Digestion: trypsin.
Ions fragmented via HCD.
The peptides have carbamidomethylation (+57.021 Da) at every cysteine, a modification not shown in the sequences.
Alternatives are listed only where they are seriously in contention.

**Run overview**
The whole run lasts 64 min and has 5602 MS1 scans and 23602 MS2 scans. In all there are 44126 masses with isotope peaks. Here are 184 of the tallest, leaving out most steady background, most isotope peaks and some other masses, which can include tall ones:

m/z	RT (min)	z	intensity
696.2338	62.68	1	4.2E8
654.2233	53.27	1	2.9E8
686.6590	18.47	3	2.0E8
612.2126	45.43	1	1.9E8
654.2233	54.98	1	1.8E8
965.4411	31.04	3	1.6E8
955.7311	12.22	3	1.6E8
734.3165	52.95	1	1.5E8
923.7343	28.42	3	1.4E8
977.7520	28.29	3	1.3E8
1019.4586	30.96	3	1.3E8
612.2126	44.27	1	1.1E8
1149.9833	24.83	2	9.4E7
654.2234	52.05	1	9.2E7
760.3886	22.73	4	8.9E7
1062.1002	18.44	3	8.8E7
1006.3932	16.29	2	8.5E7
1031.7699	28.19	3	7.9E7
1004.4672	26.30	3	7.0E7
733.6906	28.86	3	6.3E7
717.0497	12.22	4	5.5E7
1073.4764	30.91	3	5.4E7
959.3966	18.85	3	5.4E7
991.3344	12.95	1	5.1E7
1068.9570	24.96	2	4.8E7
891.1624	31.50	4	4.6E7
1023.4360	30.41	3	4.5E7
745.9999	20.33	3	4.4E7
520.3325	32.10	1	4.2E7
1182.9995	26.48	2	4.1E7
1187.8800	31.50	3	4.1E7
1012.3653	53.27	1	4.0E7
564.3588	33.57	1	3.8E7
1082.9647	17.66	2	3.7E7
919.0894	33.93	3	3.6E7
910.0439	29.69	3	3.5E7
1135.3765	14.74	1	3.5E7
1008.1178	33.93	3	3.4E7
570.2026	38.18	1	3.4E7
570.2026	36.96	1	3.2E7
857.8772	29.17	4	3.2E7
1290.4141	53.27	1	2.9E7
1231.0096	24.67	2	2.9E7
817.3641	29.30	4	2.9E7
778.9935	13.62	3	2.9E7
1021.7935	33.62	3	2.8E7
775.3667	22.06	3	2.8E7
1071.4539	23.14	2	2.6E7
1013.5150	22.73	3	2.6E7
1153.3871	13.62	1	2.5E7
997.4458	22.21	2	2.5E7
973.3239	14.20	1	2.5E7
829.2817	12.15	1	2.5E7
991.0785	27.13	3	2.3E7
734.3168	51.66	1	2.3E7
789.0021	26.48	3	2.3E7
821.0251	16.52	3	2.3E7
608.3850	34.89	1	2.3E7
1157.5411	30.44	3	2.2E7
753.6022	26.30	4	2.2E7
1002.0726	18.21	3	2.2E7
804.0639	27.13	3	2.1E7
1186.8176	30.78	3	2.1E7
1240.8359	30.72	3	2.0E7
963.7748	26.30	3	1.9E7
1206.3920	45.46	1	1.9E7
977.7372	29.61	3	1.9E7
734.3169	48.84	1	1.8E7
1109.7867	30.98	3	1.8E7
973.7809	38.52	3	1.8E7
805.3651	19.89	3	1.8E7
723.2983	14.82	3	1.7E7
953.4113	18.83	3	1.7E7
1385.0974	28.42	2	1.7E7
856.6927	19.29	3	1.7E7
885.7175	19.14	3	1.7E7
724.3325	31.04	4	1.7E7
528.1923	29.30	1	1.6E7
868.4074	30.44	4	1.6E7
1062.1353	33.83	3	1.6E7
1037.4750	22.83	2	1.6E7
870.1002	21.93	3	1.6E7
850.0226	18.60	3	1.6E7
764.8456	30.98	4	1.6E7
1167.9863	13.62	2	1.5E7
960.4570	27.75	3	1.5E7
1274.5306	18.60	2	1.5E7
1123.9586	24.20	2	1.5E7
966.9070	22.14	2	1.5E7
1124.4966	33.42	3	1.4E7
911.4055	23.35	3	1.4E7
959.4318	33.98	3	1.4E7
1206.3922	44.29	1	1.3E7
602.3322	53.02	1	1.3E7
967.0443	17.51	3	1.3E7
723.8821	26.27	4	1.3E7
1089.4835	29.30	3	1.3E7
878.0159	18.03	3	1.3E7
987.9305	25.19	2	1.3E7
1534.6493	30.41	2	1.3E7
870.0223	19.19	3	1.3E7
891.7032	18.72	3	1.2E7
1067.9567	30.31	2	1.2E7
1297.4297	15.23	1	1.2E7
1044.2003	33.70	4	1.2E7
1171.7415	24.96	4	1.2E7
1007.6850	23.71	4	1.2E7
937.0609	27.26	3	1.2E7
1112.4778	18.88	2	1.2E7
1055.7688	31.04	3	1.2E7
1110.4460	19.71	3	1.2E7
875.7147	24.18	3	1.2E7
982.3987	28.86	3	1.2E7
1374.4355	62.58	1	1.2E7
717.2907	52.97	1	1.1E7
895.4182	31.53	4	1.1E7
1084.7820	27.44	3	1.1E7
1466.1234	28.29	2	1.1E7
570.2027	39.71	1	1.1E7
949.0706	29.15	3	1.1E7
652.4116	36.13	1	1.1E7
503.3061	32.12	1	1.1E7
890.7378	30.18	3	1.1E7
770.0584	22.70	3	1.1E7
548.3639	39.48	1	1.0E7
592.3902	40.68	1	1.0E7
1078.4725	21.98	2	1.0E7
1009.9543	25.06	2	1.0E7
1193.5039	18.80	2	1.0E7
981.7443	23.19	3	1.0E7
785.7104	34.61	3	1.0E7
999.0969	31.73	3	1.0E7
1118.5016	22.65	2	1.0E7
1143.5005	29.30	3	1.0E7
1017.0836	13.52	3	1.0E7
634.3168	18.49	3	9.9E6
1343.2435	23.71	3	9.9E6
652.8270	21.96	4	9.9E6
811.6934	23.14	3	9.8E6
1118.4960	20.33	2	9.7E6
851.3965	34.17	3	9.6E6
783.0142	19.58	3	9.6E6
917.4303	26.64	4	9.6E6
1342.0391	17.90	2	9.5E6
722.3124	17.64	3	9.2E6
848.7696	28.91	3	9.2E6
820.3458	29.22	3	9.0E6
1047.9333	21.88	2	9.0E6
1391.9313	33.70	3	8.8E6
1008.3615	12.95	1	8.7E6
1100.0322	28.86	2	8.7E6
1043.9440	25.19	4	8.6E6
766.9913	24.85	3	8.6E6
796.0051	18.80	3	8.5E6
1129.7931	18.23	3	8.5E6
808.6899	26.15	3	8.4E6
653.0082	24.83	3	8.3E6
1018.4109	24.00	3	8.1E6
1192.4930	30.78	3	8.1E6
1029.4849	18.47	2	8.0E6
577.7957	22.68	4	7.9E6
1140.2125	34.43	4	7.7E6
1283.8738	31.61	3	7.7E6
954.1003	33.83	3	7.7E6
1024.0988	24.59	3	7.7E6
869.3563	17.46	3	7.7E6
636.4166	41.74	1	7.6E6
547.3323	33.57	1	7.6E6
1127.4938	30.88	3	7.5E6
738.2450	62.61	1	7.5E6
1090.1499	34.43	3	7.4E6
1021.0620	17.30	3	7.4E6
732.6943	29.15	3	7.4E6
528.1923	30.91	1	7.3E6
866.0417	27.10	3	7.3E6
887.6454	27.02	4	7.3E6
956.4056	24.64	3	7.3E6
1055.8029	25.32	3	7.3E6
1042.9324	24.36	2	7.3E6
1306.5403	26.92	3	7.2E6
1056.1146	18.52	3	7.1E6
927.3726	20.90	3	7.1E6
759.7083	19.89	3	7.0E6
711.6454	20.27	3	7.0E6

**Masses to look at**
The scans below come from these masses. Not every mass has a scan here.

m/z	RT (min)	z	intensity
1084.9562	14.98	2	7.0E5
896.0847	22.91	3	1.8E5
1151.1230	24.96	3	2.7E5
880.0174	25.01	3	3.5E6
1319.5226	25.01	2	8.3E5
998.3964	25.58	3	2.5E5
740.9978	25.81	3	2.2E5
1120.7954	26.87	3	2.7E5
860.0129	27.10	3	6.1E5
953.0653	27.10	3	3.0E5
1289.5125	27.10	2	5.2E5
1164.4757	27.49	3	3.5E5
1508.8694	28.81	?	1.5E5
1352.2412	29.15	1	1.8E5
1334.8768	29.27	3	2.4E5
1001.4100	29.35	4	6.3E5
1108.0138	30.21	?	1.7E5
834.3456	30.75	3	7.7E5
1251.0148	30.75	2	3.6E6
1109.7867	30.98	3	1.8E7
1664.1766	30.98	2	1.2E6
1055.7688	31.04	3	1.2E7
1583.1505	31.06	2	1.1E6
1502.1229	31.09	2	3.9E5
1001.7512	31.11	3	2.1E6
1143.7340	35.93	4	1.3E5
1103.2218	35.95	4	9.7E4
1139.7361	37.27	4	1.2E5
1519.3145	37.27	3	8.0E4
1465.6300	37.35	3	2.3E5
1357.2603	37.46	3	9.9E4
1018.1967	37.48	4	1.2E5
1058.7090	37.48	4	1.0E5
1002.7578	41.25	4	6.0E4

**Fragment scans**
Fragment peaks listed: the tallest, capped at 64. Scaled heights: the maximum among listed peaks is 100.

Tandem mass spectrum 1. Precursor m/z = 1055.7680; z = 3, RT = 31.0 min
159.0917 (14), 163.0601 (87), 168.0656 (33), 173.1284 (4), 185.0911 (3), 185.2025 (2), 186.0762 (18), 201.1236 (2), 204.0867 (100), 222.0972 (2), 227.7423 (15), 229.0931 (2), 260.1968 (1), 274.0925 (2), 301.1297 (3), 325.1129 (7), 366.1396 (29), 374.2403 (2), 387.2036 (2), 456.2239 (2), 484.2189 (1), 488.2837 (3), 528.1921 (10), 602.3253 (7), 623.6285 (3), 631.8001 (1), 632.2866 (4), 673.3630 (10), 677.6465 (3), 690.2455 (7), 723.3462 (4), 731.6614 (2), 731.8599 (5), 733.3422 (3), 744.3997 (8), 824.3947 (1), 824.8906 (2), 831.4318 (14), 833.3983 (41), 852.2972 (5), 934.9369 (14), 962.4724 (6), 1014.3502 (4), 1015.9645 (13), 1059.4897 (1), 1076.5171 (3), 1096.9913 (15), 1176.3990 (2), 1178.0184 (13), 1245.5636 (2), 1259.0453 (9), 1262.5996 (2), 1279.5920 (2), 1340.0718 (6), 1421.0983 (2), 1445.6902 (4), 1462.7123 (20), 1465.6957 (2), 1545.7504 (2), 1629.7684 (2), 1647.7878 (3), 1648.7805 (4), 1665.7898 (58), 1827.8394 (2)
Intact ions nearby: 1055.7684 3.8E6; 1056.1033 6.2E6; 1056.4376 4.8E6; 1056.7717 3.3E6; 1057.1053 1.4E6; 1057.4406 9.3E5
Fragment matches:
mz,ion
260.1968,y2
374.2403,y3
488.2837,y4
602.3253,y5
673.3630,y6
744.3997,y7
831.4318,y8
962.4724,y9
1076.5171,y10
1262.5996,y11
631.8001,y11^2
201.1236,b2
387.2036,b3
632.2866,b5
1059.4897,y10-NH3
1245.5636,y11-NH3
484.2189,b4-NH3
173.1284,a2
168.0656,ox HexNAc-2H2O
186.0762,ox HexNAc-H2O
204.0867,ox HexNAc
366.1396,ox HexHexNAc
528.1921,ox Hex2HexNAc
623.6285,Y2^3
677.6465,Y3^3
731.6614,Y4^3
731.8599,Y0^2
833.3983,Y1^2
934.9369,Y2^2
1015.9645,Y3^2
1096.9913,Y4^2
1178.0184,Y5^2
1462.7123,Y0
1665.7898,Y1
229.0931,int(NN)
301.1297,int(WN)
456.2239,int(NNNI)
159.0917,immonium W
Rank 1: SLWN[+1702.5813]MSAANNNIK
Confidence in the match: probable

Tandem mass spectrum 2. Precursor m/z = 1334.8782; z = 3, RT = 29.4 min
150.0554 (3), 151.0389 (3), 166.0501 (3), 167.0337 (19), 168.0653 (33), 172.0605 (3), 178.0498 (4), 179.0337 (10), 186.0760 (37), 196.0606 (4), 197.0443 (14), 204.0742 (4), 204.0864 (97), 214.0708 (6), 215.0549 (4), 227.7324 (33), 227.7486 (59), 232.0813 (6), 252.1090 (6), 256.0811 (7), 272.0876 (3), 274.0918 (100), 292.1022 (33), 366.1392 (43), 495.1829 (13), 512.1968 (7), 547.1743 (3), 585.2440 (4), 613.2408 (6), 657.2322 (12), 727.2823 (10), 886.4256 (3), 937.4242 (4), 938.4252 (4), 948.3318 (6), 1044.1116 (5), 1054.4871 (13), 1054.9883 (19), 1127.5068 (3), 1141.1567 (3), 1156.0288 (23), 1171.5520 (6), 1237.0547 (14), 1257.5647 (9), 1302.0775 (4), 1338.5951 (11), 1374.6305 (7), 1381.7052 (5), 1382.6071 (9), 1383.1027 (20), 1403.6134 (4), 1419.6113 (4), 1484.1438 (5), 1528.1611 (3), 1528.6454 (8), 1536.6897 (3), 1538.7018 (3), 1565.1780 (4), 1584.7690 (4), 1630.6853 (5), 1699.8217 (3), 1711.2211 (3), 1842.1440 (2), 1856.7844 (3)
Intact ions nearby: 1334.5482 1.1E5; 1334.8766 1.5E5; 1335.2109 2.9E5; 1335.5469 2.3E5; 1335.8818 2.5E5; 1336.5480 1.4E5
Fragment matches: none made
Rank 1: unknown

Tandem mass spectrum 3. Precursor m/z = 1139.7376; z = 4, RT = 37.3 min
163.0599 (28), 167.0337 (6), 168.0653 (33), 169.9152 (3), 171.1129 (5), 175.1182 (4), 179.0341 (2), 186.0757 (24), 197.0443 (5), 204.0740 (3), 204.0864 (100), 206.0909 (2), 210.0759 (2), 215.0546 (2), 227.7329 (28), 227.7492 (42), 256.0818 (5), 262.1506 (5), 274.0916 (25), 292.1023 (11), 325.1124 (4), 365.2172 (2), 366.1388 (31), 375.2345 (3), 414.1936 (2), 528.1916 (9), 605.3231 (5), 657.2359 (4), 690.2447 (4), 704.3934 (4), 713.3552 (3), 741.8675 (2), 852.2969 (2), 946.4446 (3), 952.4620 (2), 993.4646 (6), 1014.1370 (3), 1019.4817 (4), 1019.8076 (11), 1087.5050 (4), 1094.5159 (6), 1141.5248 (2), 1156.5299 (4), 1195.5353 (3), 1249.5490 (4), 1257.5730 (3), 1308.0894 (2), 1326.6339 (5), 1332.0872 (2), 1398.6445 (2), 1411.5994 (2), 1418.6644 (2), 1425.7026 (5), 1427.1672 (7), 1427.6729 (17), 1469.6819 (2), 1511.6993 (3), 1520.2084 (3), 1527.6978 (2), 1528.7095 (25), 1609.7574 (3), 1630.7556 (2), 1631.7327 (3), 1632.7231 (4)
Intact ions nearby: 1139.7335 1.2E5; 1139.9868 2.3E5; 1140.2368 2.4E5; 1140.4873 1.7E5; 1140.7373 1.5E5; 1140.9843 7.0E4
Fragment matches:
mz,ion
175.1182,y1
262.1506,y2
375.2345,y3
605.3231,y5
704.3934,y6
993.4646,y8
1094.5159,y9
1257.5730,y10
1527.6978,y13
171.1129,b2
1156.5299,b11
1326.6339,b13
1425.7026,b14
713.3552,b14^2
741.8675,b15^2
1609.7574,y14-NH3
168.0653,ox HexNAc-2H2O
186.0757,ox HexNAc-H2O
204.0864,ox HexNAc
366.1388,ox HexHexNAc
528.1916,ox Hex2HexNAc
1019.4817,Y1^3
1427.1672,Y0^2
1528.7095,Y1^2
1019.8076,Y1^3 13C
1427.6729,Y0^2 13C
Rank 1: GIASLTMDTHEAVVGNYTCEVTELSR carrying about 1703 Da of N-glycan of unsettled composition
Confidence in the match: probable

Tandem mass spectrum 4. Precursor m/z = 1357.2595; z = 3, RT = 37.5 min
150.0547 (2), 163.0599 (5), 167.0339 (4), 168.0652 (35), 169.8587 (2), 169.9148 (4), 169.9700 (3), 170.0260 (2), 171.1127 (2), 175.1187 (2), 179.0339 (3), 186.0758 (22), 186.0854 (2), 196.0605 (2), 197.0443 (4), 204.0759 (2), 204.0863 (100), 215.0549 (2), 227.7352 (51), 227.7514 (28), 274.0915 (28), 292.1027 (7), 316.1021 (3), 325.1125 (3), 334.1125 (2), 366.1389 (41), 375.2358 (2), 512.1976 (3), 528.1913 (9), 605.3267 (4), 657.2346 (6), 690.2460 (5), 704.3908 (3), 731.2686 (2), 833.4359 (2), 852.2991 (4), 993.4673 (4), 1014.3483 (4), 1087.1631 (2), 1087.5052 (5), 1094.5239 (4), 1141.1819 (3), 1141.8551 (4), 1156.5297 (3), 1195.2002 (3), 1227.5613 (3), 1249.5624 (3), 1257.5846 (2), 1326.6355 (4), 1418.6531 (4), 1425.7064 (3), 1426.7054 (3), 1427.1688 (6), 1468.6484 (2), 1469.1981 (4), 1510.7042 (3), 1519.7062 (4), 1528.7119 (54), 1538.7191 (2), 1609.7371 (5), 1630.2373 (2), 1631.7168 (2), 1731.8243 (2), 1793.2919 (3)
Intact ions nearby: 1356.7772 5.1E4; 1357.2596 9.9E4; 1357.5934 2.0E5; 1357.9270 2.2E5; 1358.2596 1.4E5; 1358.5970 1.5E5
Fragment matches:
mz,ion
175.1187,y1
375.2358,y3
605.3267,y5
704.3908,y6
833.4359,y7
993.4673,y8
1094.5239,y9
1257.5846,y10
171.1127,b2
1156.5297,b11
1227.5613,b12
1326.6355,b13
1425.7064,b14
1609.7371,y14-NH3
168.0652,ox HexNAc-2H2O
186.0758,ox HexNAc-H2O
204.0863,ox HexNAc
366.1389,ox HexHexNAc
528.1913,ox Hex2HexNAc
1087.1631,Y2^3
1141.1819,Y3^3
1195.2002,Y4^3
1427.1688,Y0^2
1528.7119,Y1^2
1630.2373,Y2^2
1087.5052,Y2^3 13C
1426.7054,b14 13C
Rank 1: GIASLTMDTHEAVVGNYTCEVTELSR with an N-glycan of about 1216 Da, composition not settled
Confidence in the match: probable

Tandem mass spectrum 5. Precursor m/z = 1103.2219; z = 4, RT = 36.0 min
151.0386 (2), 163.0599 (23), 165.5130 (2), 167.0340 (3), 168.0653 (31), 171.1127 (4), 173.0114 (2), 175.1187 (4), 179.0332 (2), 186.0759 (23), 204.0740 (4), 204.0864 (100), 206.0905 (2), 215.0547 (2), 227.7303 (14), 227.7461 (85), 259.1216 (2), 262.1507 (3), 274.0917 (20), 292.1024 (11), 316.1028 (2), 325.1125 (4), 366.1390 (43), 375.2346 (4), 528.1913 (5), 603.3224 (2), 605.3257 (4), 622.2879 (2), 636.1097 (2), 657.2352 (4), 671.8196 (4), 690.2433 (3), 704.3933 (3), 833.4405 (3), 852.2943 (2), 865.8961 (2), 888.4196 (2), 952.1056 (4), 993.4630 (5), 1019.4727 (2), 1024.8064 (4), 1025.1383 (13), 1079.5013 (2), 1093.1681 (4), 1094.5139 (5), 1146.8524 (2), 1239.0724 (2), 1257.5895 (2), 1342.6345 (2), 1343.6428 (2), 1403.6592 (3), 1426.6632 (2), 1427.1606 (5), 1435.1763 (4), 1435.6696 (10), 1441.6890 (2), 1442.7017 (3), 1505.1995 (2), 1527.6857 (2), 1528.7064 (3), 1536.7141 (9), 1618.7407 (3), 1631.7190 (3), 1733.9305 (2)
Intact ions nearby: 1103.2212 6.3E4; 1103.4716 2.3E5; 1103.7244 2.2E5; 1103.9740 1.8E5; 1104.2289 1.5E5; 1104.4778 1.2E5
Fragment matches:
mz,ion
175.1187,y1
262.1507,y2
375.2346,y3
605.3257,y5
704.3933,y6
833.4405,y7
993.4630,y8
1094.5139,y9
1257.5895,y10
1527.6857,y13
171.1127,b2
622.2879,b12^2
1342.6345,b13
671.8196,b13^2
1441.6890,b14
888.4196,b17^2
168.0653,ox HexNAc-2H2O
186.0759,ox HexNAc-H2O
204.0864,ox HexNAc
366.1390,ox HexHexNAc
528.1913,ox Hex2HexNAc
1024.8064,Y1^3
1435.1763,Y0^2
1536.7141,Y1^2
1025.1383,Y1^3 13C
1343.6428,b13 13C
1435.6696,Y0^2 13C
1442.7017,b14 13C
Rank 1: GIASLTM[+15.9949]DTHEAVVGNYTCEVTELSR with an N-glycan of about 1541 Da, composition not settled
Confidence in the match: probable

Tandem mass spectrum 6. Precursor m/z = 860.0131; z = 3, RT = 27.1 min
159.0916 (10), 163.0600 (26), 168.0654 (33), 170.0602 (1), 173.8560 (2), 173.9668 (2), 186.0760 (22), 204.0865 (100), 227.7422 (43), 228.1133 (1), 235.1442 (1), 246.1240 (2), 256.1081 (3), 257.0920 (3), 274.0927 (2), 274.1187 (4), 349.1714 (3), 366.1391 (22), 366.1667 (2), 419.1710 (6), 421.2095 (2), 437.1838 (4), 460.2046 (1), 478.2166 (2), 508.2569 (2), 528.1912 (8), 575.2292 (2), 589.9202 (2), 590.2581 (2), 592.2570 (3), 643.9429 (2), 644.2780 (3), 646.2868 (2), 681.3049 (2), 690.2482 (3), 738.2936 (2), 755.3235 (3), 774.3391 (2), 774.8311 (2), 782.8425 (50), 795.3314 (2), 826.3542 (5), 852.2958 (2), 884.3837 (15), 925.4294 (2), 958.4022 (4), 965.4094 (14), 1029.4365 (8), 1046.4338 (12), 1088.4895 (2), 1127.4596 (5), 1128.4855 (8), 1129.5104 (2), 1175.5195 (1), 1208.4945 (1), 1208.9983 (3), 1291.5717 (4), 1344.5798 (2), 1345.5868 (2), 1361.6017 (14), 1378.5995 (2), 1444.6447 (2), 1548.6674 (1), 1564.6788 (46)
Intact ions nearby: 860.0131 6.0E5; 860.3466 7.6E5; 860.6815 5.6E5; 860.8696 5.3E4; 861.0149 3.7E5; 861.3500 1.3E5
Fragment matches:
mz,ion
349.1714,y3
478.2166,y4
592.2570,y5
755.3235,y6
826.3542,y7
925.4294,y8
1088.4895,y9
1175.5195,y10
274.1187,b2
437.1838,b3
884.3837,b7
460.2046,y4-H2O
575.2292,y5-NH3
738.2936,y6-NH3
256.1081,b2-H2O
419.1710,b3-H2O
246.1240,a2
168.0654,ox HexNAc-2H2O
186.0760,ox HexNAc-H2O
204.0865,ox HexNAc
366.1391,ox HexHexNAc
528.1912,ox Hex2HexNAc
589.9202,Y2^3
643.9429,Y3^3
681.3049,Y0^2
782.8425,Y1^2
965.4094,Y3^2
1046.4338,Y4^2
1127.4596,Y5^2
1361.6017,Y0
1564.6788,Y1
421.2095,int(SYVA)
159.0916,immonium W
590.2581,Y2^3 13C
644.2780,Y3^3 13C
Rank 1: WSYVAYN[+1216.4229]ESDK
Confidence in the match: probable

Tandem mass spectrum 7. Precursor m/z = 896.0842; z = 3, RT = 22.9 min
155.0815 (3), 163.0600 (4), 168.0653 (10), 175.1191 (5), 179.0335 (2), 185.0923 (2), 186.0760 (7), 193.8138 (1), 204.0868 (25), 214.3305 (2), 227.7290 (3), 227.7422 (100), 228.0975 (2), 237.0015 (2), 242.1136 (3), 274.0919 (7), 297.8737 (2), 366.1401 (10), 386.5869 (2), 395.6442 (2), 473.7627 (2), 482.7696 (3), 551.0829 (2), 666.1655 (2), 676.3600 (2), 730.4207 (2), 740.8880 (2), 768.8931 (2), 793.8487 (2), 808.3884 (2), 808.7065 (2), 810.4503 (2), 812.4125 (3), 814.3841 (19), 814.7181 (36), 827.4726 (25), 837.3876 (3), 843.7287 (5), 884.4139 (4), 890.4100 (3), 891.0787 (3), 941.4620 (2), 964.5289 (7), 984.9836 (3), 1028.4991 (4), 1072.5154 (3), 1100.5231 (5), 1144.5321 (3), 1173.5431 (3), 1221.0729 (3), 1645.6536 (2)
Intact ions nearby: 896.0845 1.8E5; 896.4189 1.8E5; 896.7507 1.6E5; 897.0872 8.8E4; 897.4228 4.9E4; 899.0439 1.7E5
Fragment matches:
mz,ion
175.1191,y1
730.4207,y8
827.4726,y9
964.5289,y10
482.7696,y10^2
676.3600,y15^2
768.8931,y18^2
812.4125,y19^2
941.4620,y22^2
984.9836,y23^2
1028.4991,y24^2
1100.5231,y26^2
1221.0729,y29^2
814.3841,y29^3
810.4503,y9-NH3
473.7627,y10-H2O^2
228.0975,b3-H2O
890.4100,precursor-NH3^3
242.1136,int(SPG)
814.7181,y29^3 13C
Rank 1: ASSPGSGSSSGSNSGGAGSGSVHPGGTAGVLR
Confidence in the match: probable

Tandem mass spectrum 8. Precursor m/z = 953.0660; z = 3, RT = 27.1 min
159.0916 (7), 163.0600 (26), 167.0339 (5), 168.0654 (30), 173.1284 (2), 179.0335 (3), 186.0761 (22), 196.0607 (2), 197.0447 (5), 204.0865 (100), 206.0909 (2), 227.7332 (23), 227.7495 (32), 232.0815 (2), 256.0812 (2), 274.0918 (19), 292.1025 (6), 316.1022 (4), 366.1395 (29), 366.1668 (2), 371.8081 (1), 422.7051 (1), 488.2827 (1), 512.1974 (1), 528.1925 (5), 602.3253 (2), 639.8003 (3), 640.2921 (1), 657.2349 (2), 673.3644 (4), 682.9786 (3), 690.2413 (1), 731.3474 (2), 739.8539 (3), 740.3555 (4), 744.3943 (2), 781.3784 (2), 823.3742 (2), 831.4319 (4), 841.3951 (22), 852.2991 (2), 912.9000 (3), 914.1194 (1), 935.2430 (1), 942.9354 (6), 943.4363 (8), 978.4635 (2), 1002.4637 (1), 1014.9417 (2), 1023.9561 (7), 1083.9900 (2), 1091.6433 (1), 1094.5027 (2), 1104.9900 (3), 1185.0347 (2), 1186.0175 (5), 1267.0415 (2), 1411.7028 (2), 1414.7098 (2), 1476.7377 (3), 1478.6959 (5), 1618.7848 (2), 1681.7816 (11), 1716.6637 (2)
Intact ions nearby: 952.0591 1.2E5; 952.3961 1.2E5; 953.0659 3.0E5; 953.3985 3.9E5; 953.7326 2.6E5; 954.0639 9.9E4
Fragment matches:
mz,ion
488.2827,y4
602.3253,y5
673.3644,y6
744.3943,y7
831.4319,y8
978.4635,y9
639.8003,y11^2
173.1284,a2
168.0654,ox HexNAc-2H2O
186.0761,ox HexNAc-H2O
204.0865,ox HexNAc
366.1395,ox HexHexNAc
528.1925,ox Hex2HexNAc
682.9786,Y3^3
739.8539,Y0^2
841.3951,Y1^2
942.9354,Y2^2
1023.9561,Y3^2
1104.9900,Y4^2
1186.0175,Y5^2
1478.6959,Y0
1681.7816,Y1
159.0916,immonium W
740.3555,Y0^2 13C
943.4363,Y2^2 13C
Rank 1: SLWNM[+15.9949]SAANNNIK with an N-glycan of about 1378 Da, composition not settled
Confidence in the match: probable

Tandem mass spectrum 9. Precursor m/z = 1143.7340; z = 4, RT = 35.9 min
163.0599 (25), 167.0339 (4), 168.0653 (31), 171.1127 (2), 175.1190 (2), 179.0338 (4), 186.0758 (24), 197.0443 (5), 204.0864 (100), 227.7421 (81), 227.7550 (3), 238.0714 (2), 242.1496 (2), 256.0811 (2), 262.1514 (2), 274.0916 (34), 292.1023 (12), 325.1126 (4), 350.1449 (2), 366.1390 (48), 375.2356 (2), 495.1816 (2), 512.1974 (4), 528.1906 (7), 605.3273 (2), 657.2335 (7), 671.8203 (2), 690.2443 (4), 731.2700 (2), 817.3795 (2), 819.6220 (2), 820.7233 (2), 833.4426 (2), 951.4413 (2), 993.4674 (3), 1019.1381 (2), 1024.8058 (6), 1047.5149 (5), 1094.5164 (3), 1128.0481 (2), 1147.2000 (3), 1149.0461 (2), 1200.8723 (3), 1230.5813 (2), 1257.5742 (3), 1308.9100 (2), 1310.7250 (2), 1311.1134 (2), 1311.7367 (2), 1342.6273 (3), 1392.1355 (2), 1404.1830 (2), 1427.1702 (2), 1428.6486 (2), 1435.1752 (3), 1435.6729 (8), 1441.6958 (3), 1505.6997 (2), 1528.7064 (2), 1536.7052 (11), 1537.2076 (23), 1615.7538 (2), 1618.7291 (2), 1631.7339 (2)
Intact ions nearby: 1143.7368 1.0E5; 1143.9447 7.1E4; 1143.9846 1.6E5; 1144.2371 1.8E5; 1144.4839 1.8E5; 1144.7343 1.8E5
Fragment matches:
mz,ion
175.1190,y1
262.1514,y2
375.2356,y3
605.3273,y5
833.4426,y7
993.4674,y8
1094.5164,y9
1257.5742,y10
1428.6486,y12
171.1127,b2
242.1496,b3
1342.6273,b13
671.8203,b13^2
1441.6958,b14
168.0653,ox HexNAc-2H2O
186.0758,ox HexNAc-H2O
204.0864,ox HexNAc
366.1390,ox HexHexNAc
528.1906,ox Hex2HexNAc
819.6220,Y2^4
1024.8058,Y1^3
1435.1752,Y0^2
1536.7052,Y1^2
1435.6729,Y0^2 13C
1537.2076,Y1^2 13C
Rank 1: GIASLTM[+15.9949]DTHEAVVGNYTCEVTELSR plus an N-glycan near 1703 Da; its composition is open
Confidence in the match: probable

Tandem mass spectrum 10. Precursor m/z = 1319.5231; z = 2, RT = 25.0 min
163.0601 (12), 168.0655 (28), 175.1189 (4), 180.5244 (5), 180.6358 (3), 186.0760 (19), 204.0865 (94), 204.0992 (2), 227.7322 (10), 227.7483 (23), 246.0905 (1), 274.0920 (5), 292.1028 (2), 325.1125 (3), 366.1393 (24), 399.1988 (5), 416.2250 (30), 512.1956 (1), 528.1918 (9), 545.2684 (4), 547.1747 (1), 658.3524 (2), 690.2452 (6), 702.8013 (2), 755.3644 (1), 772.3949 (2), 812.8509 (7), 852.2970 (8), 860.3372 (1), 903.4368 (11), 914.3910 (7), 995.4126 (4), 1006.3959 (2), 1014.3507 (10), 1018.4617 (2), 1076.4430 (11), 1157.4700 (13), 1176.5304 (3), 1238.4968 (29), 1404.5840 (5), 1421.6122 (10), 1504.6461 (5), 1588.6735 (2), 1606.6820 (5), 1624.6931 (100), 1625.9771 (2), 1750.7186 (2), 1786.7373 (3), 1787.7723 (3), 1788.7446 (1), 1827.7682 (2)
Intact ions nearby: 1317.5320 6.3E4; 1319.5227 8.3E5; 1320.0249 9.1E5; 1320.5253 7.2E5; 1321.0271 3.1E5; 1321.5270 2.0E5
Fragment matches:
mz,ion
175.1189,y1
416.2250,y4
545.2684,y5
658.3524,y6
772.3949,y7
903.4368,y8
1018.4617,y9
1176.5304,y11
246.0905,b2
1006.3959,b9
399.1988,y4-NH3
755.3644,y7-NH3
168.0655,ox HexNAc-2H2O
186.0760,ox HexNAc-H2O
204.0865,ox HexNAc
366.1393,ox HexHexNAc
528.1918,ox Hex2HexNAc
812.8509,Y1^2
914.3910,Y2^2
995.4126,Y3^2
1076.4430,Y4^2
1157.4700,Y5^2
1421.6122,Y0
1624.6931,Y1
1827.7682,Y2
Rank 1: MNGTDMNLEPGSR plus an N-glycan near 1216 Da; its composition is open
Confidence in the match: probable

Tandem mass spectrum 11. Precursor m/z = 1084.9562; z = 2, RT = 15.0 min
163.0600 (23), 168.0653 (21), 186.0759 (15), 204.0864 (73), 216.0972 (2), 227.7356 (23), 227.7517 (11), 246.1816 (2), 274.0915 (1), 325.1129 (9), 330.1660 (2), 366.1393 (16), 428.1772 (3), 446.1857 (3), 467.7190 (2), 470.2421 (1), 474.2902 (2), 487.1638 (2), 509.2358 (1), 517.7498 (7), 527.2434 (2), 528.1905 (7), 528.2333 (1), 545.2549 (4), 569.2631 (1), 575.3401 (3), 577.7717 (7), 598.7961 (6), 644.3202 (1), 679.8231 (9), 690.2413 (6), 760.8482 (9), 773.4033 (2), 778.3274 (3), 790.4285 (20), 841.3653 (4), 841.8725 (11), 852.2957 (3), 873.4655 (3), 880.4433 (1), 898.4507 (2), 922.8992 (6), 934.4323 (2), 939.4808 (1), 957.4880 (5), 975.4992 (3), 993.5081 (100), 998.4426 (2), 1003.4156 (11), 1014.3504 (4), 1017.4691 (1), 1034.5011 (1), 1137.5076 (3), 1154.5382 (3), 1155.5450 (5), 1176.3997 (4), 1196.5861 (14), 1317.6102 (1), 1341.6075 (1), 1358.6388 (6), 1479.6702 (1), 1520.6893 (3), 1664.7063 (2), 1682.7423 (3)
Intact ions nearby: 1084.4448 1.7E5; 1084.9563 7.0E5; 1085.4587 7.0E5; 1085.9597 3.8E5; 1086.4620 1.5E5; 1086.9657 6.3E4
Fragment matches:
mz,ion
246.1816,y2
474.2902,y4
575.3401,y5
216.0972,b2
446.1857,b4
545.2549,b5
644.3202,b6
428.1772,b4-H2O
527.2434,b5-H2O
528.2333,b5-NH3
168.0653,ox HexNAc-2H2O
186.0759,ox HexNAc-H2O
204.0864,ox HexNAc
366.1393,ox HexHexNAc
528.1905,ox Hex2HexNAc
598.7961,Y2^2
679.8231,Y3^2
760.8482,Y4^2
790.4285,Y0
841.8725,Y5^2
993.5081,Y1
1196.5861,Y2
1358.6388,Y3
1520.6893,Y4
1682.7423,Y5
330.1660,int(TEV)
Rank 1: N[+1378.4757]TTEVVK
Confidence in the match: probable

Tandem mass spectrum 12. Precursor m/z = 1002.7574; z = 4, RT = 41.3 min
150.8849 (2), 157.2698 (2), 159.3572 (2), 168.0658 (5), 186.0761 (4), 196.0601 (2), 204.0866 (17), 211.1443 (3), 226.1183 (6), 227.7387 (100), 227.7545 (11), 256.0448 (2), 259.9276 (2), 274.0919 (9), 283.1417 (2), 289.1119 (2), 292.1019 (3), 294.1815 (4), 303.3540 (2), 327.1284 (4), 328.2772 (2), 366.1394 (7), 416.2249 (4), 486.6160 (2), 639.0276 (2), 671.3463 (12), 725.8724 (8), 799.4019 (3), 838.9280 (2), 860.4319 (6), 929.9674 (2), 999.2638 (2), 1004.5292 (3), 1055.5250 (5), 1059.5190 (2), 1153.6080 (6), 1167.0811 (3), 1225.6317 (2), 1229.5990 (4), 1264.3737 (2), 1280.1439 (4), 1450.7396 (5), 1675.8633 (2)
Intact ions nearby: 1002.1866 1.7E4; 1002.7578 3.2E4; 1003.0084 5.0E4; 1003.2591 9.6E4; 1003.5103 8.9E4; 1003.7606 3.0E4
Fragment matches:
mz,ion
416.2249,y4
671.3463,y7
799.4019,y8
1055.5250,y10
1225.6317,y12
1450.7396,y14
725.8724,y14^2
1675.8633,y16
860.4319,b7
1153.6080,b10
1167.0811,b22^2
283.1417,int(PQG)
294.1815,int(PPV)
327.1284,int(PGGD)
Rank 1: KLPENFMPPVPITSPIMNPGGDPQPQGLQQQPSASGPR
Confidence in the match: possible

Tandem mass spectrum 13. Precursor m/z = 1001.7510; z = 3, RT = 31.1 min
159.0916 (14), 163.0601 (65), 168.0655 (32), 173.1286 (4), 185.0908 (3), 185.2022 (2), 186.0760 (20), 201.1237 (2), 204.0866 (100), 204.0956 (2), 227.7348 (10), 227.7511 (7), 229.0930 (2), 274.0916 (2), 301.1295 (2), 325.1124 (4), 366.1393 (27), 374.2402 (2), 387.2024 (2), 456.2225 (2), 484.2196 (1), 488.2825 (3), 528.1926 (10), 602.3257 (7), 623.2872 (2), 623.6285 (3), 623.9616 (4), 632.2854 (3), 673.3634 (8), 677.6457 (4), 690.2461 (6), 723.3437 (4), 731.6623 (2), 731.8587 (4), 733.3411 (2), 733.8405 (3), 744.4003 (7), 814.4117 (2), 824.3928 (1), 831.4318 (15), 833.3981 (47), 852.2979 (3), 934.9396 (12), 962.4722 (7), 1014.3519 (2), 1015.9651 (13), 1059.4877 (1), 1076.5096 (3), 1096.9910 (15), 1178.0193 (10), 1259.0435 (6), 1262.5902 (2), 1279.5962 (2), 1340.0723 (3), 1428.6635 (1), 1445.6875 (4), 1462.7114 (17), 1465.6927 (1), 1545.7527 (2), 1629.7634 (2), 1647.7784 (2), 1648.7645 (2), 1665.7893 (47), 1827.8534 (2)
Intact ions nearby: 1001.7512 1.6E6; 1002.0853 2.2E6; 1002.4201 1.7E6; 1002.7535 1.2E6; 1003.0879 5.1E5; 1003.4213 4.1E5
Fragment matches:
mz,ion
374.2402,y3
488.2825,y4
602.3257,y5
673.3634,y6
744.4003,y7
831.4318,y8
962.4722,y9
1076.5096,y10
1262.5902,y11
201.1237,b2
387.2024,b3
632.2854,b5
814.4117,y8-NH3
1059.4877,y10-NH3
623.2872,y11-NH3^2
484.2196,b4-NH3
173.1286,a2
168.0655,ox HexNAc-2H2O
186.0760,ox HexNAc-H2O
204.0866,ox HexNAc
366.1393,ox HexHexNAc
528.1926,ox Hex2HexNAc
623.6285,Y2^3
677.6457,Y3^3
731.6623,Y4^3
731.8587,Y0^2
833.3981,Y1^2
934.9396,Y2^2
1015.9651,Y3^2
1096.9910,Y4^2
1178.0193,Y5^2
1462.7114,Y0
1665.7893,Y1
229.0930,int(NN)
301.1295,int(WN)
456.2225,int(NNNI)
159.0916,immonium W
623.9616,Y2^3 13C
Rank 1: SLWN[+1540.5285]MSAANNNIK
Confidence in the match: probable

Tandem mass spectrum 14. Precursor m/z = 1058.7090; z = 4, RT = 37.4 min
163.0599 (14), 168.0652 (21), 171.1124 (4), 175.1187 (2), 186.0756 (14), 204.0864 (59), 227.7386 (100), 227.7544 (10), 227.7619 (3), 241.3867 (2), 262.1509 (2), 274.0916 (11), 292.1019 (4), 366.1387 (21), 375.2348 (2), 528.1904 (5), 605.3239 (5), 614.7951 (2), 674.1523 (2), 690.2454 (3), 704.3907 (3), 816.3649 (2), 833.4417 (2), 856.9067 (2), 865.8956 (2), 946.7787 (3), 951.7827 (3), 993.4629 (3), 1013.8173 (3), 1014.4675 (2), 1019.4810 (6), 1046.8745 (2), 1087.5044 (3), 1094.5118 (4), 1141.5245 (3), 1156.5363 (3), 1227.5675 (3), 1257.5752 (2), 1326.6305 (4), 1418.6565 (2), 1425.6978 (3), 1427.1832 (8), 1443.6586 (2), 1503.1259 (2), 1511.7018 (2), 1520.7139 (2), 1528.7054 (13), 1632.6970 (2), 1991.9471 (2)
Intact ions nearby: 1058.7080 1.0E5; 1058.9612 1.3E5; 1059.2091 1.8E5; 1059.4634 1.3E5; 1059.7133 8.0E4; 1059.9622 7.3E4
Fragment matches:
mz,ion
175.1187,y1
262.1509,y2
375.2348,y3
605.3239,y5
704.3907,y6
833.4417,y7
993.4629,y8
1094.5118,y9
1257.5752,y10
171.1124,b2
1156.5363,b11
1227.5675,b12
1326.6305,b13
1425.6978,b14
168.0652,ox HexNAc-2H2O
186.0756,ox HexNAc-H2O
204.0864,ox HexNAc
366.1387,ox HexHexNAc
528.1904,ox Hex2HexNAc
951.7827,Y0^3
1019.4810,Y1^3
1427.1832,Y0^2
1528.7054,Y1^2
Rank 1: GIASLTMDTHEAVVGNYTCEVTELSR carrying about 1378 Da of N-glycan of unsettled composition
Confidence in the match: probable

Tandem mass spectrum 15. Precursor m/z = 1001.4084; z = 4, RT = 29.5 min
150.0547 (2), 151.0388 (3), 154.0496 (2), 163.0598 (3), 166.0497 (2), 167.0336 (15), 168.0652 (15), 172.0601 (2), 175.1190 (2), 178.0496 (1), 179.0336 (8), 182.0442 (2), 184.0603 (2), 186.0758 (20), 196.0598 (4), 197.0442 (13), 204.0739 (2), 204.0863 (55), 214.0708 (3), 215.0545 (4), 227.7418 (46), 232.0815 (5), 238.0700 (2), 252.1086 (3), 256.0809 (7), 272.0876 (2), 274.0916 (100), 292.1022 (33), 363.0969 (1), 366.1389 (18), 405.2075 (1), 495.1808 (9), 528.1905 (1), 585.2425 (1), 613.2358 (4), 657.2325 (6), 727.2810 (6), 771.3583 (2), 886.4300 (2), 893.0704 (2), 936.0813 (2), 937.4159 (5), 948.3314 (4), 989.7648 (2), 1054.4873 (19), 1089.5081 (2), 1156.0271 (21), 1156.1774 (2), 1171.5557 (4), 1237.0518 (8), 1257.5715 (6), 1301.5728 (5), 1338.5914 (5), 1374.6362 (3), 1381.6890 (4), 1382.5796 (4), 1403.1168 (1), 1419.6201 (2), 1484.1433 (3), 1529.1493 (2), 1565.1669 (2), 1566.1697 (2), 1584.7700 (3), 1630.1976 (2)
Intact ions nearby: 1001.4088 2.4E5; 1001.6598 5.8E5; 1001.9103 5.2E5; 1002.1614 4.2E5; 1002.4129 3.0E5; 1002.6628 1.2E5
Fragment matches: none made
Rank 1: none found

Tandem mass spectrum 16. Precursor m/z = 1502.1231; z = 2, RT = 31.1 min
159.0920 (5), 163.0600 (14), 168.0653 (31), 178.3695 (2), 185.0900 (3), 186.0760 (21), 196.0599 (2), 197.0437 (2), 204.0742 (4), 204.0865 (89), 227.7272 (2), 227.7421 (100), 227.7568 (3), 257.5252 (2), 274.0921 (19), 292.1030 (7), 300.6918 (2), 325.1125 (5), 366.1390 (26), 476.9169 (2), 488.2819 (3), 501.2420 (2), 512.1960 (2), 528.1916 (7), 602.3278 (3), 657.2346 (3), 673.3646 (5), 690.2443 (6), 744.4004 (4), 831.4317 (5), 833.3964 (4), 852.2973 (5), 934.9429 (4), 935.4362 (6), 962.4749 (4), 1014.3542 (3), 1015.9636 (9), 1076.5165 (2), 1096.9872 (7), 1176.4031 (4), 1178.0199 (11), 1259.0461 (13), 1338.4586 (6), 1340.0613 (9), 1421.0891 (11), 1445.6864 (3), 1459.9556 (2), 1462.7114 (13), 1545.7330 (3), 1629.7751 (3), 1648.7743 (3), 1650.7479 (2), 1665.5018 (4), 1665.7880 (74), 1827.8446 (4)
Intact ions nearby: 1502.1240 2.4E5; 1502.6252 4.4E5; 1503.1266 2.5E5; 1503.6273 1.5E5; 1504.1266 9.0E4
Fragment matches:
mz,ion
488.2819,y4
602.3278,y5
673.3646,y6
744.4004,y7
831.4317,y8
962.4749,y9
1076.5165,y10
501.2420,b4
168.0653,ox HexNAc-2H2O
186.0760,ox HexNAc-H2O
204.0865,ox HexNAc
366.1390,ox HexHexNAc
528.1916,ox Hex2HexNAc
833.3964,Y1^2
934.9429,Y2^2
1015.9636,Y3^2
1096.9872,Y4^2
1178.0199,Y5^2
1462.7114,Y0
1665.7880,Y1
159.0920,immonium W
935.4362,Y2^2 13C
Rank 1: SLWNMSAANNNIK plus an N-glycan near 1541 Da; its composition is open
Confidence in the match: probable

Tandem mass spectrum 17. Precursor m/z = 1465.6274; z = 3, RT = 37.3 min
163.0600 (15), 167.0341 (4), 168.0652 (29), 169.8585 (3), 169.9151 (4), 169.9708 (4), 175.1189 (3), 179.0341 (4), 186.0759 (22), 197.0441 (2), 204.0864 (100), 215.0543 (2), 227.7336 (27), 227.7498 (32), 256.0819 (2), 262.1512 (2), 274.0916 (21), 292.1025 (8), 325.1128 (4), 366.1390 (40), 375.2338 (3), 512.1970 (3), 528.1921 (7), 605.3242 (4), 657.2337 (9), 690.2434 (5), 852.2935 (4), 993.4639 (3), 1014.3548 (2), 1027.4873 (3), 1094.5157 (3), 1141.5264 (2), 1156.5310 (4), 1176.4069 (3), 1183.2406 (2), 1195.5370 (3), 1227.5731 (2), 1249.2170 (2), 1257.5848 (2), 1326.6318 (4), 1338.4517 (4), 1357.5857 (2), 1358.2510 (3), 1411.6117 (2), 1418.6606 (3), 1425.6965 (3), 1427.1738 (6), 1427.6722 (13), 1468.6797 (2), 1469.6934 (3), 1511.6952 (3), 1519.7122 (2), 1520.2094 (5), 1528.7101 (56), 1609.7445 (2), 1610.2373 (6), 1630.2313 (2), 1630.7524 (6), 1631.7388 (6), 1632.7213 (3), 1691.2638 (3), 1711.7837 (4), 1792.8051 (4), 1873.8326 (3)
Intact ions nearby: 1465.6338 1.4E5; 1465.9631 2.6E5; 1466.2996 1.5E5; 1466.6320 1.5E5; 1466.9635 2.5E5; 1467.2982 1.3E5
Fragment matches:
mz,ion
175.1189,y1
262.1512,y2
375.2338,y3
605.3242,y5
993.4639,y8
1094.5157,y9
1257.5848,y10
1027.4873,b10
1156.5310,b11
1227.5731,b12
1326.6318,b13
1425.6965,b14
1411.6117,y12-NH3
1609.7445,y14-NH3
168.0652,ox HexNAc-2H2O
186.0759,ox HexNAc-H2O
204.0864,ox HexNAc
366.1390,ox HexHexNAc
528.1921,ox Hex2HexNAc
1249.2170,Y5^3
1427.1738,Y0^2
1528.7101,Y1^2
1630.2313,Y2^2
1427.6722,Y0^2 13C
Rank 1: GIASLTMDTHEAVVGNYTCEVTELSR carrying about 1541 Da of N-glycan of unsettled composition, taking the precursor as the M+1 isotope peak
Confidence in the match: probable

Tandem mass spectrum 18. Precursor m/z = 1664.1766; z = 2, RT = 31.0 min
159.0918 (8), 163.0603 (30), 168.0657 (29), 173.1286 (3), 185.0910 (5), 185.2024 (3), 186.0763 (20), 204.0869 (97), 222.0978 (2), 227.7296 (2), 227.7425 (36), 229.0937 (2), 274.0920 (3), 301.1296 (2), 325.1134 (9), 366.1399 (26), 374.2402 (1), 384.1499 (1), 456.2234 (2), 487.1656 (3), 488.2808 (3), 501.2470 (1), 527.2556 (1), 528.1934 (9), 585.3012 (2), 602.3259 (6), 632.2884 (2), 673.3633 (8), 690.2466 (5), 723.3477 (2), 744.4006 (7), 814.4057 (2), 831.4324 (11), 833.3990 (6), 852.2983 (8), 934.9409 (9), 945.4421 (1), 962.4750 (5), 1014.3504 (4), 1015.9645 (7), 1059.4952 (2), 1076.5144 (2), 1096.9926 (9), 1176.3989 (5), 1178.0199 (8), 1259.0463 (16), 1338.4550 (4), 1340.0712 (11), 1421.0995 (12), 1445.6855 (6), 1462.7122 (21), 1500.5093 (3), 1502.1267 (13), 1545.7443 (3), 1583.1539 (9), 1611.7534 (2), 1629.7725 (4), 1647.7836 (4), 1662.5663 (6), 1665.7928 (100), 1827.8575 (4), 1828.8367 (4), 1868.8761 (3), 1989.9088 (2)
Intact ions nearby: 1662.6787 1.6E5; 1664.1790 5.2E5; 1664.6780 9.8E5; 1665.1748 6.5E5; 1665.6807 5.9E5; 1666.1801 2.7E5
Fragment matches:
mz,ion
374.2402,y3
488.2808,y4
602.3259,y5
673.3633,y6
744.4006,y7
831.4324,y8
962.4750,y9
1076.5144,y10
501.2470,b4
632.2884,b5
585.3012,y5-NH3
814.4057,y8-NH3
945.4421,y9-NH3
1059.4952,y10-NH3
173.1286,a2
168.0657,ox HexNAc-2H2O
186.0763,ox HexNAc-H2O
204.0869,ox HexNAc
366.1399,ox HexHexNAc
528.1934,ox Hex2HexNAc
833.3990,Y1^2
934.9409,Y2^2
1015.9645,Y3^2
1096.9926,Y4^2
1178.0199,Y5^2
1462.7122,Y0
1665.7928,Y1
1868.8761,Y2
229.0937,int(NN)
301.1296,int(WN)
456.2234,int(NNNI)
159.0918,immonium W
Rank 1: SLWN[+1864.6342]MSAANNNIK
Confidence in the match: probable

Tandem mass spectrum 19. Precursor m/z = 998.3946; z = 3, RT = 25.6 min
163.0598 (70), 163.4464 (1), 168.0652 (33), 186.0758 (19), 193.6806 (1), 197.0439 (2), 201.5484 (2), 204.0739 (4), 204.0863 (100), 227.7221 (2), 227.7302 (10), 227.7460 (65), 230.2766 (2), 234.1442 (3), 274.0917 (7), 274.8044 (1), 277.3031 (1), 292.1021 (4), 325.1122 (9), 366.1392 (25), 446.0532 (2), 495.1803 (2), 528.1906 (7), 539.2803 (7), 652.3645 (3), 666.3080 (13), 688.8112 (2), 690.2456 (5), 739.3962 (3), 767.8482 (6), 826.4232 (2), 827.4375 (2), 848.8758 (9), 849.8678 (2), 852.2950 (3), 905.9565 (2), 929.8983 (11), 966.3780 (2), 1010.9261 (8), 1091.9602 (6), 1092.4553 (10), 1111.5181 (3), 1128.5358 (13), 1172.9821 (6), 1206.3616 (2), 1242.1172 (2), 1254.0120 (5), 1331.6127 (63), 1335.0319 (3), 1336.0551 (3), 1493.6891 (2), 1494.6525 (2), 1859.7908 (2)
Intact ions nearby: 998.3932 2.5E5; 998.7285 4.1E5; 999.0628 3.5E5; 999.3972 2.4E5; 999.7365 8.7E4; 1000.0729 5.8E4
Fragment matches: none made
Rank 1: no reliable match

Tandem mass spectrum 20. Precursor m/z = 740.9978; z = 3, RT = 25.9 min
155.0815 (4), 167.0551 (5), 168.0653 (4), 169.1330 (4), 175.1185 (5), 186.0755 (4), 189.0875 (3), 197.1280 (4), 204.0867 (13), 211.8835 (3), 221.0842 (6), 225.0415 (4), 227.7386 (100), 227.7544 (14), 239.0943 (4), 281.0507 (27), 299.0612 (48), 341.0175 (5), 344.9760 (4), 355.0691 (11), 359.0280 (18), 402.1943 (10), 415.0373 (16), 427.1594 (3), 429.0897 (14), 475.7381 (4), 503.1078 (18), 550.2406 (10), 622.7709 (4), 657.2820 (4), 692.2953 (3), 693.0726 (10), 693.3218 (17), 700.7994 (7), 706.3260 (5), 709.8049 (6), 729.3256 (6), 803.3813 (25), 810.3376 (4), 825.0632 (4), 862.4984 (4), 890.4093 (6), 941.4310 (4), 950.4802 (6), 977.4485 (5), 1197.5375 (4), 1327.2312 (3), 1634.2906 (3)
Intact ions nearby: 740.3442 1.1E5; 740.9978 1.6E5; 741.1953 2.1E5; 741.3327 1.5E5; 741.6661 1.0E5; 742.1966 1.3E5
Fragment matches:
mz,ion
175.1185,y1
550.2406,y5
706.3260,y7
803.3813,y8
402.1943,y8^2
890.4093,y9
977.4485,y10
427.1594,b4
941.4310,b10
622.7709,b13^2
709.8049,b15^2
810.3376,b9-H2O
657.2820,b14-H2O^2
700.7994,b15-H2O^2
Rank 1: SDSHGLGSSLTDSSSPGVGASCR
Confidence in the match: probable

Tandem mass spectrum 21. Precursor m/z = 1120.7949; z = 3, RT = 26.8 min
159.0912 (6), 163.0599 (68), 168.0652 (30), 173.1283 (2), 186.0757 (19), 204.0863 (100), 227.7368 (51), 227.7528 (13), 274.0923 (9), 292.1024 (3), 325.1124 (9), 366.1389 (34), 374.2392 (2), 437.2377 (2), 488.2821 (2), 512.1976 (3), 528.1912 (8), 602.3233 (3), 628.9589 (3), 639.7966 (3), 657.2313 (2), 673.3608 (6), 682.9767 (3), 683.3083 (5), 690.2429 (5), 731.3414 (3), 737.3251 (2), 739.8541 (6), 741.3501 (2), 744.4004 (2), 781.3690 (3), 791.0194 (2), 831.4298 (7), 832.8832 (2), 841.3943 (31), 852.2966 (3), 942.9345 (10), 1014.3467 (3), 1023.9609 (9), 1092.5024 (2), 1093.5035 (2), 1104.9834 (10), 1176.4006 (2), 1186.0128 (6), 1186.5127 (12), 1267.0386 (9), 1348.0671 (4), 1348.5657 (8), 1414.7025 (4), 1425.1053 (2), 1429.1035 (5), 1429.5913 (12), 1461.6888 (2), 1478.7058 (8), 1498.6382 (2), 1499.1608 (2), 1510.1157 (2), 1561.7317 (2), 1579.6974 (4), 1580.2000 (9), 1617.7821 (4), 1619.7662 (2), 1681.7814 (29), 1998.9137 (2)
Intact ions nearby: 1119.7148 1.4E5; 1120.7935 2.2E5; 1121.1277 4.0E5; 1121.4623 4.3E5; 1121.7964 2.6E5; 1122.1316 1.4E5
Fragment matches:
mz,ion
374.2392,y3
488.2821,y4
602.3233,y5
673.3608,y6
744.4004,y7
831.4298,y8
1092.5024,y10
639.7966,y11^2
173.1283,a2
168.0652,ox HexNAc-2H2O
186.0757,ox HexNAc-H2O
204.0863,ox HexNAc
274.0923,ox NeuAc-H2O
292.1024,ox NeuAc
366.1389,ox HexHexNAc
512.1976,ox HexHexNAcFuc
528.1912,ox Hex2HexNAc
628.9589,Y2^3
657.2313,ox HexHexNAcNeuAc
682.9767,Y3^3
739.8541,Y0^2
841.3943,Y1^2
942.9345,Y2^2
1023.9609,Y3^2
1104.9834,Y4^2
1186.0128,Y5^2
1478.7058,Y0
1681.7814,Y1
159.0912,immonium W
683.3083,Y3^3 13C
1093.5035,y10 13C
1186.5127,Y5^2 13C
Rank 1: SLWNM[+15.9949]SAANNNIK, glycosylated (about 1882 Da of glycan, composition uncertain)
Confidence in the match: probable

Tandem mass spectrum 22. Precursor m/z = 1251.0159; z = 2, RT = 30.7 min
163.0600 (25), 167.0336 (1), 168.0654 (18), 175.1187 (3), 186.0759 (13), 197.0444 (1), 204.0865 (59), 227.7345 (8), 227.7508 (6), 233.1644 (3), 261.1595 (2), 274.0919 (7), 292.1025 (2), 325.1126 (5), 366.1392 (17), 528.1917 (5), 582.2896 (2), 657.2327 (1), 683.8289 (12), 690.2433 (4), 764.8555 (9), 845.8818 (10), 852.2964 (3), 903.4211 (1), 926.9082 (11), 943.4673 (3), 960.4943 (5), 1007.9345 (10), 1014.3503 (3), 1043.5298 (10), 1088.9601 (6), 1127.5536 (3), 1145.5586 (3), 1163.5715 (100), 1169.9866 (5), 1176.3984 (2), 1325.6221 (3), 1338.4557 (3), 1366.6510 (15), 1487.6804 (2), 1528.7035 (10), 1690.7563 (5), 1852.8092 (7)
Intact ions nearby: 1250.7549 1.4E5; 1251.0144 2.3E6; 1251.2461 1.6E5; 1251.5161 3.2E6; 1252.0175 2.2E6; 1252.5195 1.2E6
Fragment matches:
mz,ion
175.1187,y1
261.1595,b2
233.1644,a2
168.0654,ox HexNAc-2H2O
186.0759,ox HexNAc-H2O
204.0865,ox HexNAc
366.1392,ox HexHexNAc
528.1917,ox Hex2HexNAc
582.2896,Y1^2
683.8289,Y2^2
764.8555,Y3^2
845.8818,Y4^2
926.9082,Y5^2
960.4943,Y0
1163.5715,Y1
1366.6510,Y2
1528.7035,Y3
1690.7563,Y4
1852.8092,Y5
Rank 1: FLYNFTR, glycosylated (about 1541 Da of glycan, composition uncertain)
Confidence in the match: probable

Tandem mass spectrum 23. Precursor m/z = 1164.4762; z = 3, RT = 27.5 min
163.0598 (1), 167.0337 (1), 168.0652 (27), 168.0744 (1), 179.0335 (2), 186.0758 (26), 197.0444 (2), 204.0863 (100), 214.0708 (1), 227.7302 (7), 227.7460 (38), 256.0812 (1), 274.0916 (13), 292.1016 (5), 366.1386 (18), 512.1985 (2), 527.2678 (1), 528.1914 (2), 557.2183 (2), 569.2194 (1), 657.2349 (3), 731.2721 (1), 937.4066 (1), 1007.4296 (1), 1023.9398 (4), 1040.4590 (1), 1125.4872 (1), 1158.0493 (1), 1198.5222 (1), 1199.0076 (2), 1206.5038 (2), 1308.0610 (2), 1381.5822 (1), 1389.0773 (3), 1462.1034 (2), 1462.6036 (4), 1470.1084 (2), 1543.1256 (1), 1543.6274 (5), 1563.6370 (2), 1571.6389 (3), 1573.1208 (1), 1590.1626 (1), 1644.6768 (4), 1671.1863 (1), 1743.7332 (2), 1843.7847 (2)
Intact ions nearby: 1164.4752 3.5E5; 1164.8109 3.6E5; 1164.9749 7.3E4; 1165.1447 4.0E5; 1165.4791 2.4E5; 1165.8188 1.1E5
Fragment matches: none made
Rank 1: no confident match

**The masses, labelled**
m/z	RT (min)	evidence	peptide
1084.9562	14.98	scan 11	N[+1378.4757]TTEVVK
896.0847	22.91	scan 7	ASSPGSGSSSGSNSGGAGSGSVHPGGTAGVLR
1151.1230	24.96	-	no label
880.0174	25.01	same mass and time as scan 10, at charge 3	MNGTDMNLEPGSR plus an N-glycan near 1216 Da; its composition is open
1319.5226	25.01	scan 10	MNGTDMNLEPGSR with an N-glycan of about 1216 Da, composition not settled
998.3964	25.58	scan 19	no label
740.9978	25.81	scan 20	SDSHGLGSSLTDSSSPGVGASCR
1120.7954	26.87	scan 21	SLWNM[+15.9949]SAANNNIK with an N-glycan of about 1882 Da, composition not settled
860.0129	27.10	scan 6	WSYVAYN[+1216.4229]ESDK
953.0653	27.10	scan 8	SLWNM[+15.9949]SAANNNIK carrying about 1378 Da of N-glycan of unsettled composition
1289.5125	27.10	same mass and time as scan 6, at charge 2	WSYVAYN[+1216.4229]ESDK
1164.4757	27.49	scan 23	no label
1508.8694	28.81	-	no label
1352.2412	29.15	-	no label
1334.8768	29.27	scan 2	no label
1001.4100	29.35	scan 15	no label
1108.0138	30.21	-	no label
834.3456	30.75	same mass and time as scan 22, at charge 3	FLYNFTR, glycosylated (about 1541 Da of glycan, composition uncertain)
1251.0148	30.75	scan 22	FLYNFTR carrying about 1541 Da of N-glycan of unsettled composition
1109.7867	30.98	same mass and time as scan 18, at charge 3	SLWN[+1864.6342]MSAANNNIK
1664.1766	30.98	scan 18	SLWN[+1864.6342]MSAANNNIK
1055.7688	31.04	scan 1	SLWN[+1702.5813]MSAANNNIK
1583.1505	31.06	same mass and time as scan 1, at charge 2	SLWN[+1702.5813]MSAANNNIK
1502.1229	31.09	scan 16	SLWNMSAANNNIK plus an N-glycan near 1541 Da; its composition is open
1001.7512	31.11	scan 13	SLWN[+1540.5285]MSAANNNIK
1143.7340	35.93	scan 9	GIASLTM[+15.9949]DTHEAVVGNYTCEVTELSR carrying about 1703 Da of N-glycan of unsettled composition
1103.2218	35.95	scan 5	GIASLTM[+15.9949]DTHEAVVGNYTCEVTELSR, glycosylated (about 1541 Da of glycan, composition uncertain)
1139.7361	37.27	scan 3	GIASLTMDTHEAVVGNYTCEVTELSR plus an N-glycan near 1703 Da; its composition is open
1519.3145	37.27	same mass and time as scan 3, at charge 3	GIASLTMDTHEAVVGNYTCEVTELSR carrying about 1703 Da of N-glycan of unsettled composition
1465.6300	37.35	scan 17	GIASLTMDTHEAVVGNYTCEVTELSR, glycosylated (about 1541 Da of glycan, composition uncertain), taking the precursor as the M+1 isotope peak
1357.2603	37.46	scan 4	GIASLTMDTHEAVVGNYTCEVTELSR carrying about 1216 Da of N-glycan of unsettled composition
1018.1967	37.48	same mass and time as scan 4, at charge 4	GIASLTMDTHEAVVGNYTCEVTELSR, glycosylated (about 1216 Da of glycan, composition uncertain)
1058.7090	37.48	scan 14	GIASLTMDTHEAVVGNYTCEVTELSR, glycosylated (about 1378 Da of glycan, composition uncertain)
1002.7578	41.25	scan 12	KLPENFMPPVPITSPIMNPGGDPQPQGLQQQPSASGPR (uncertain)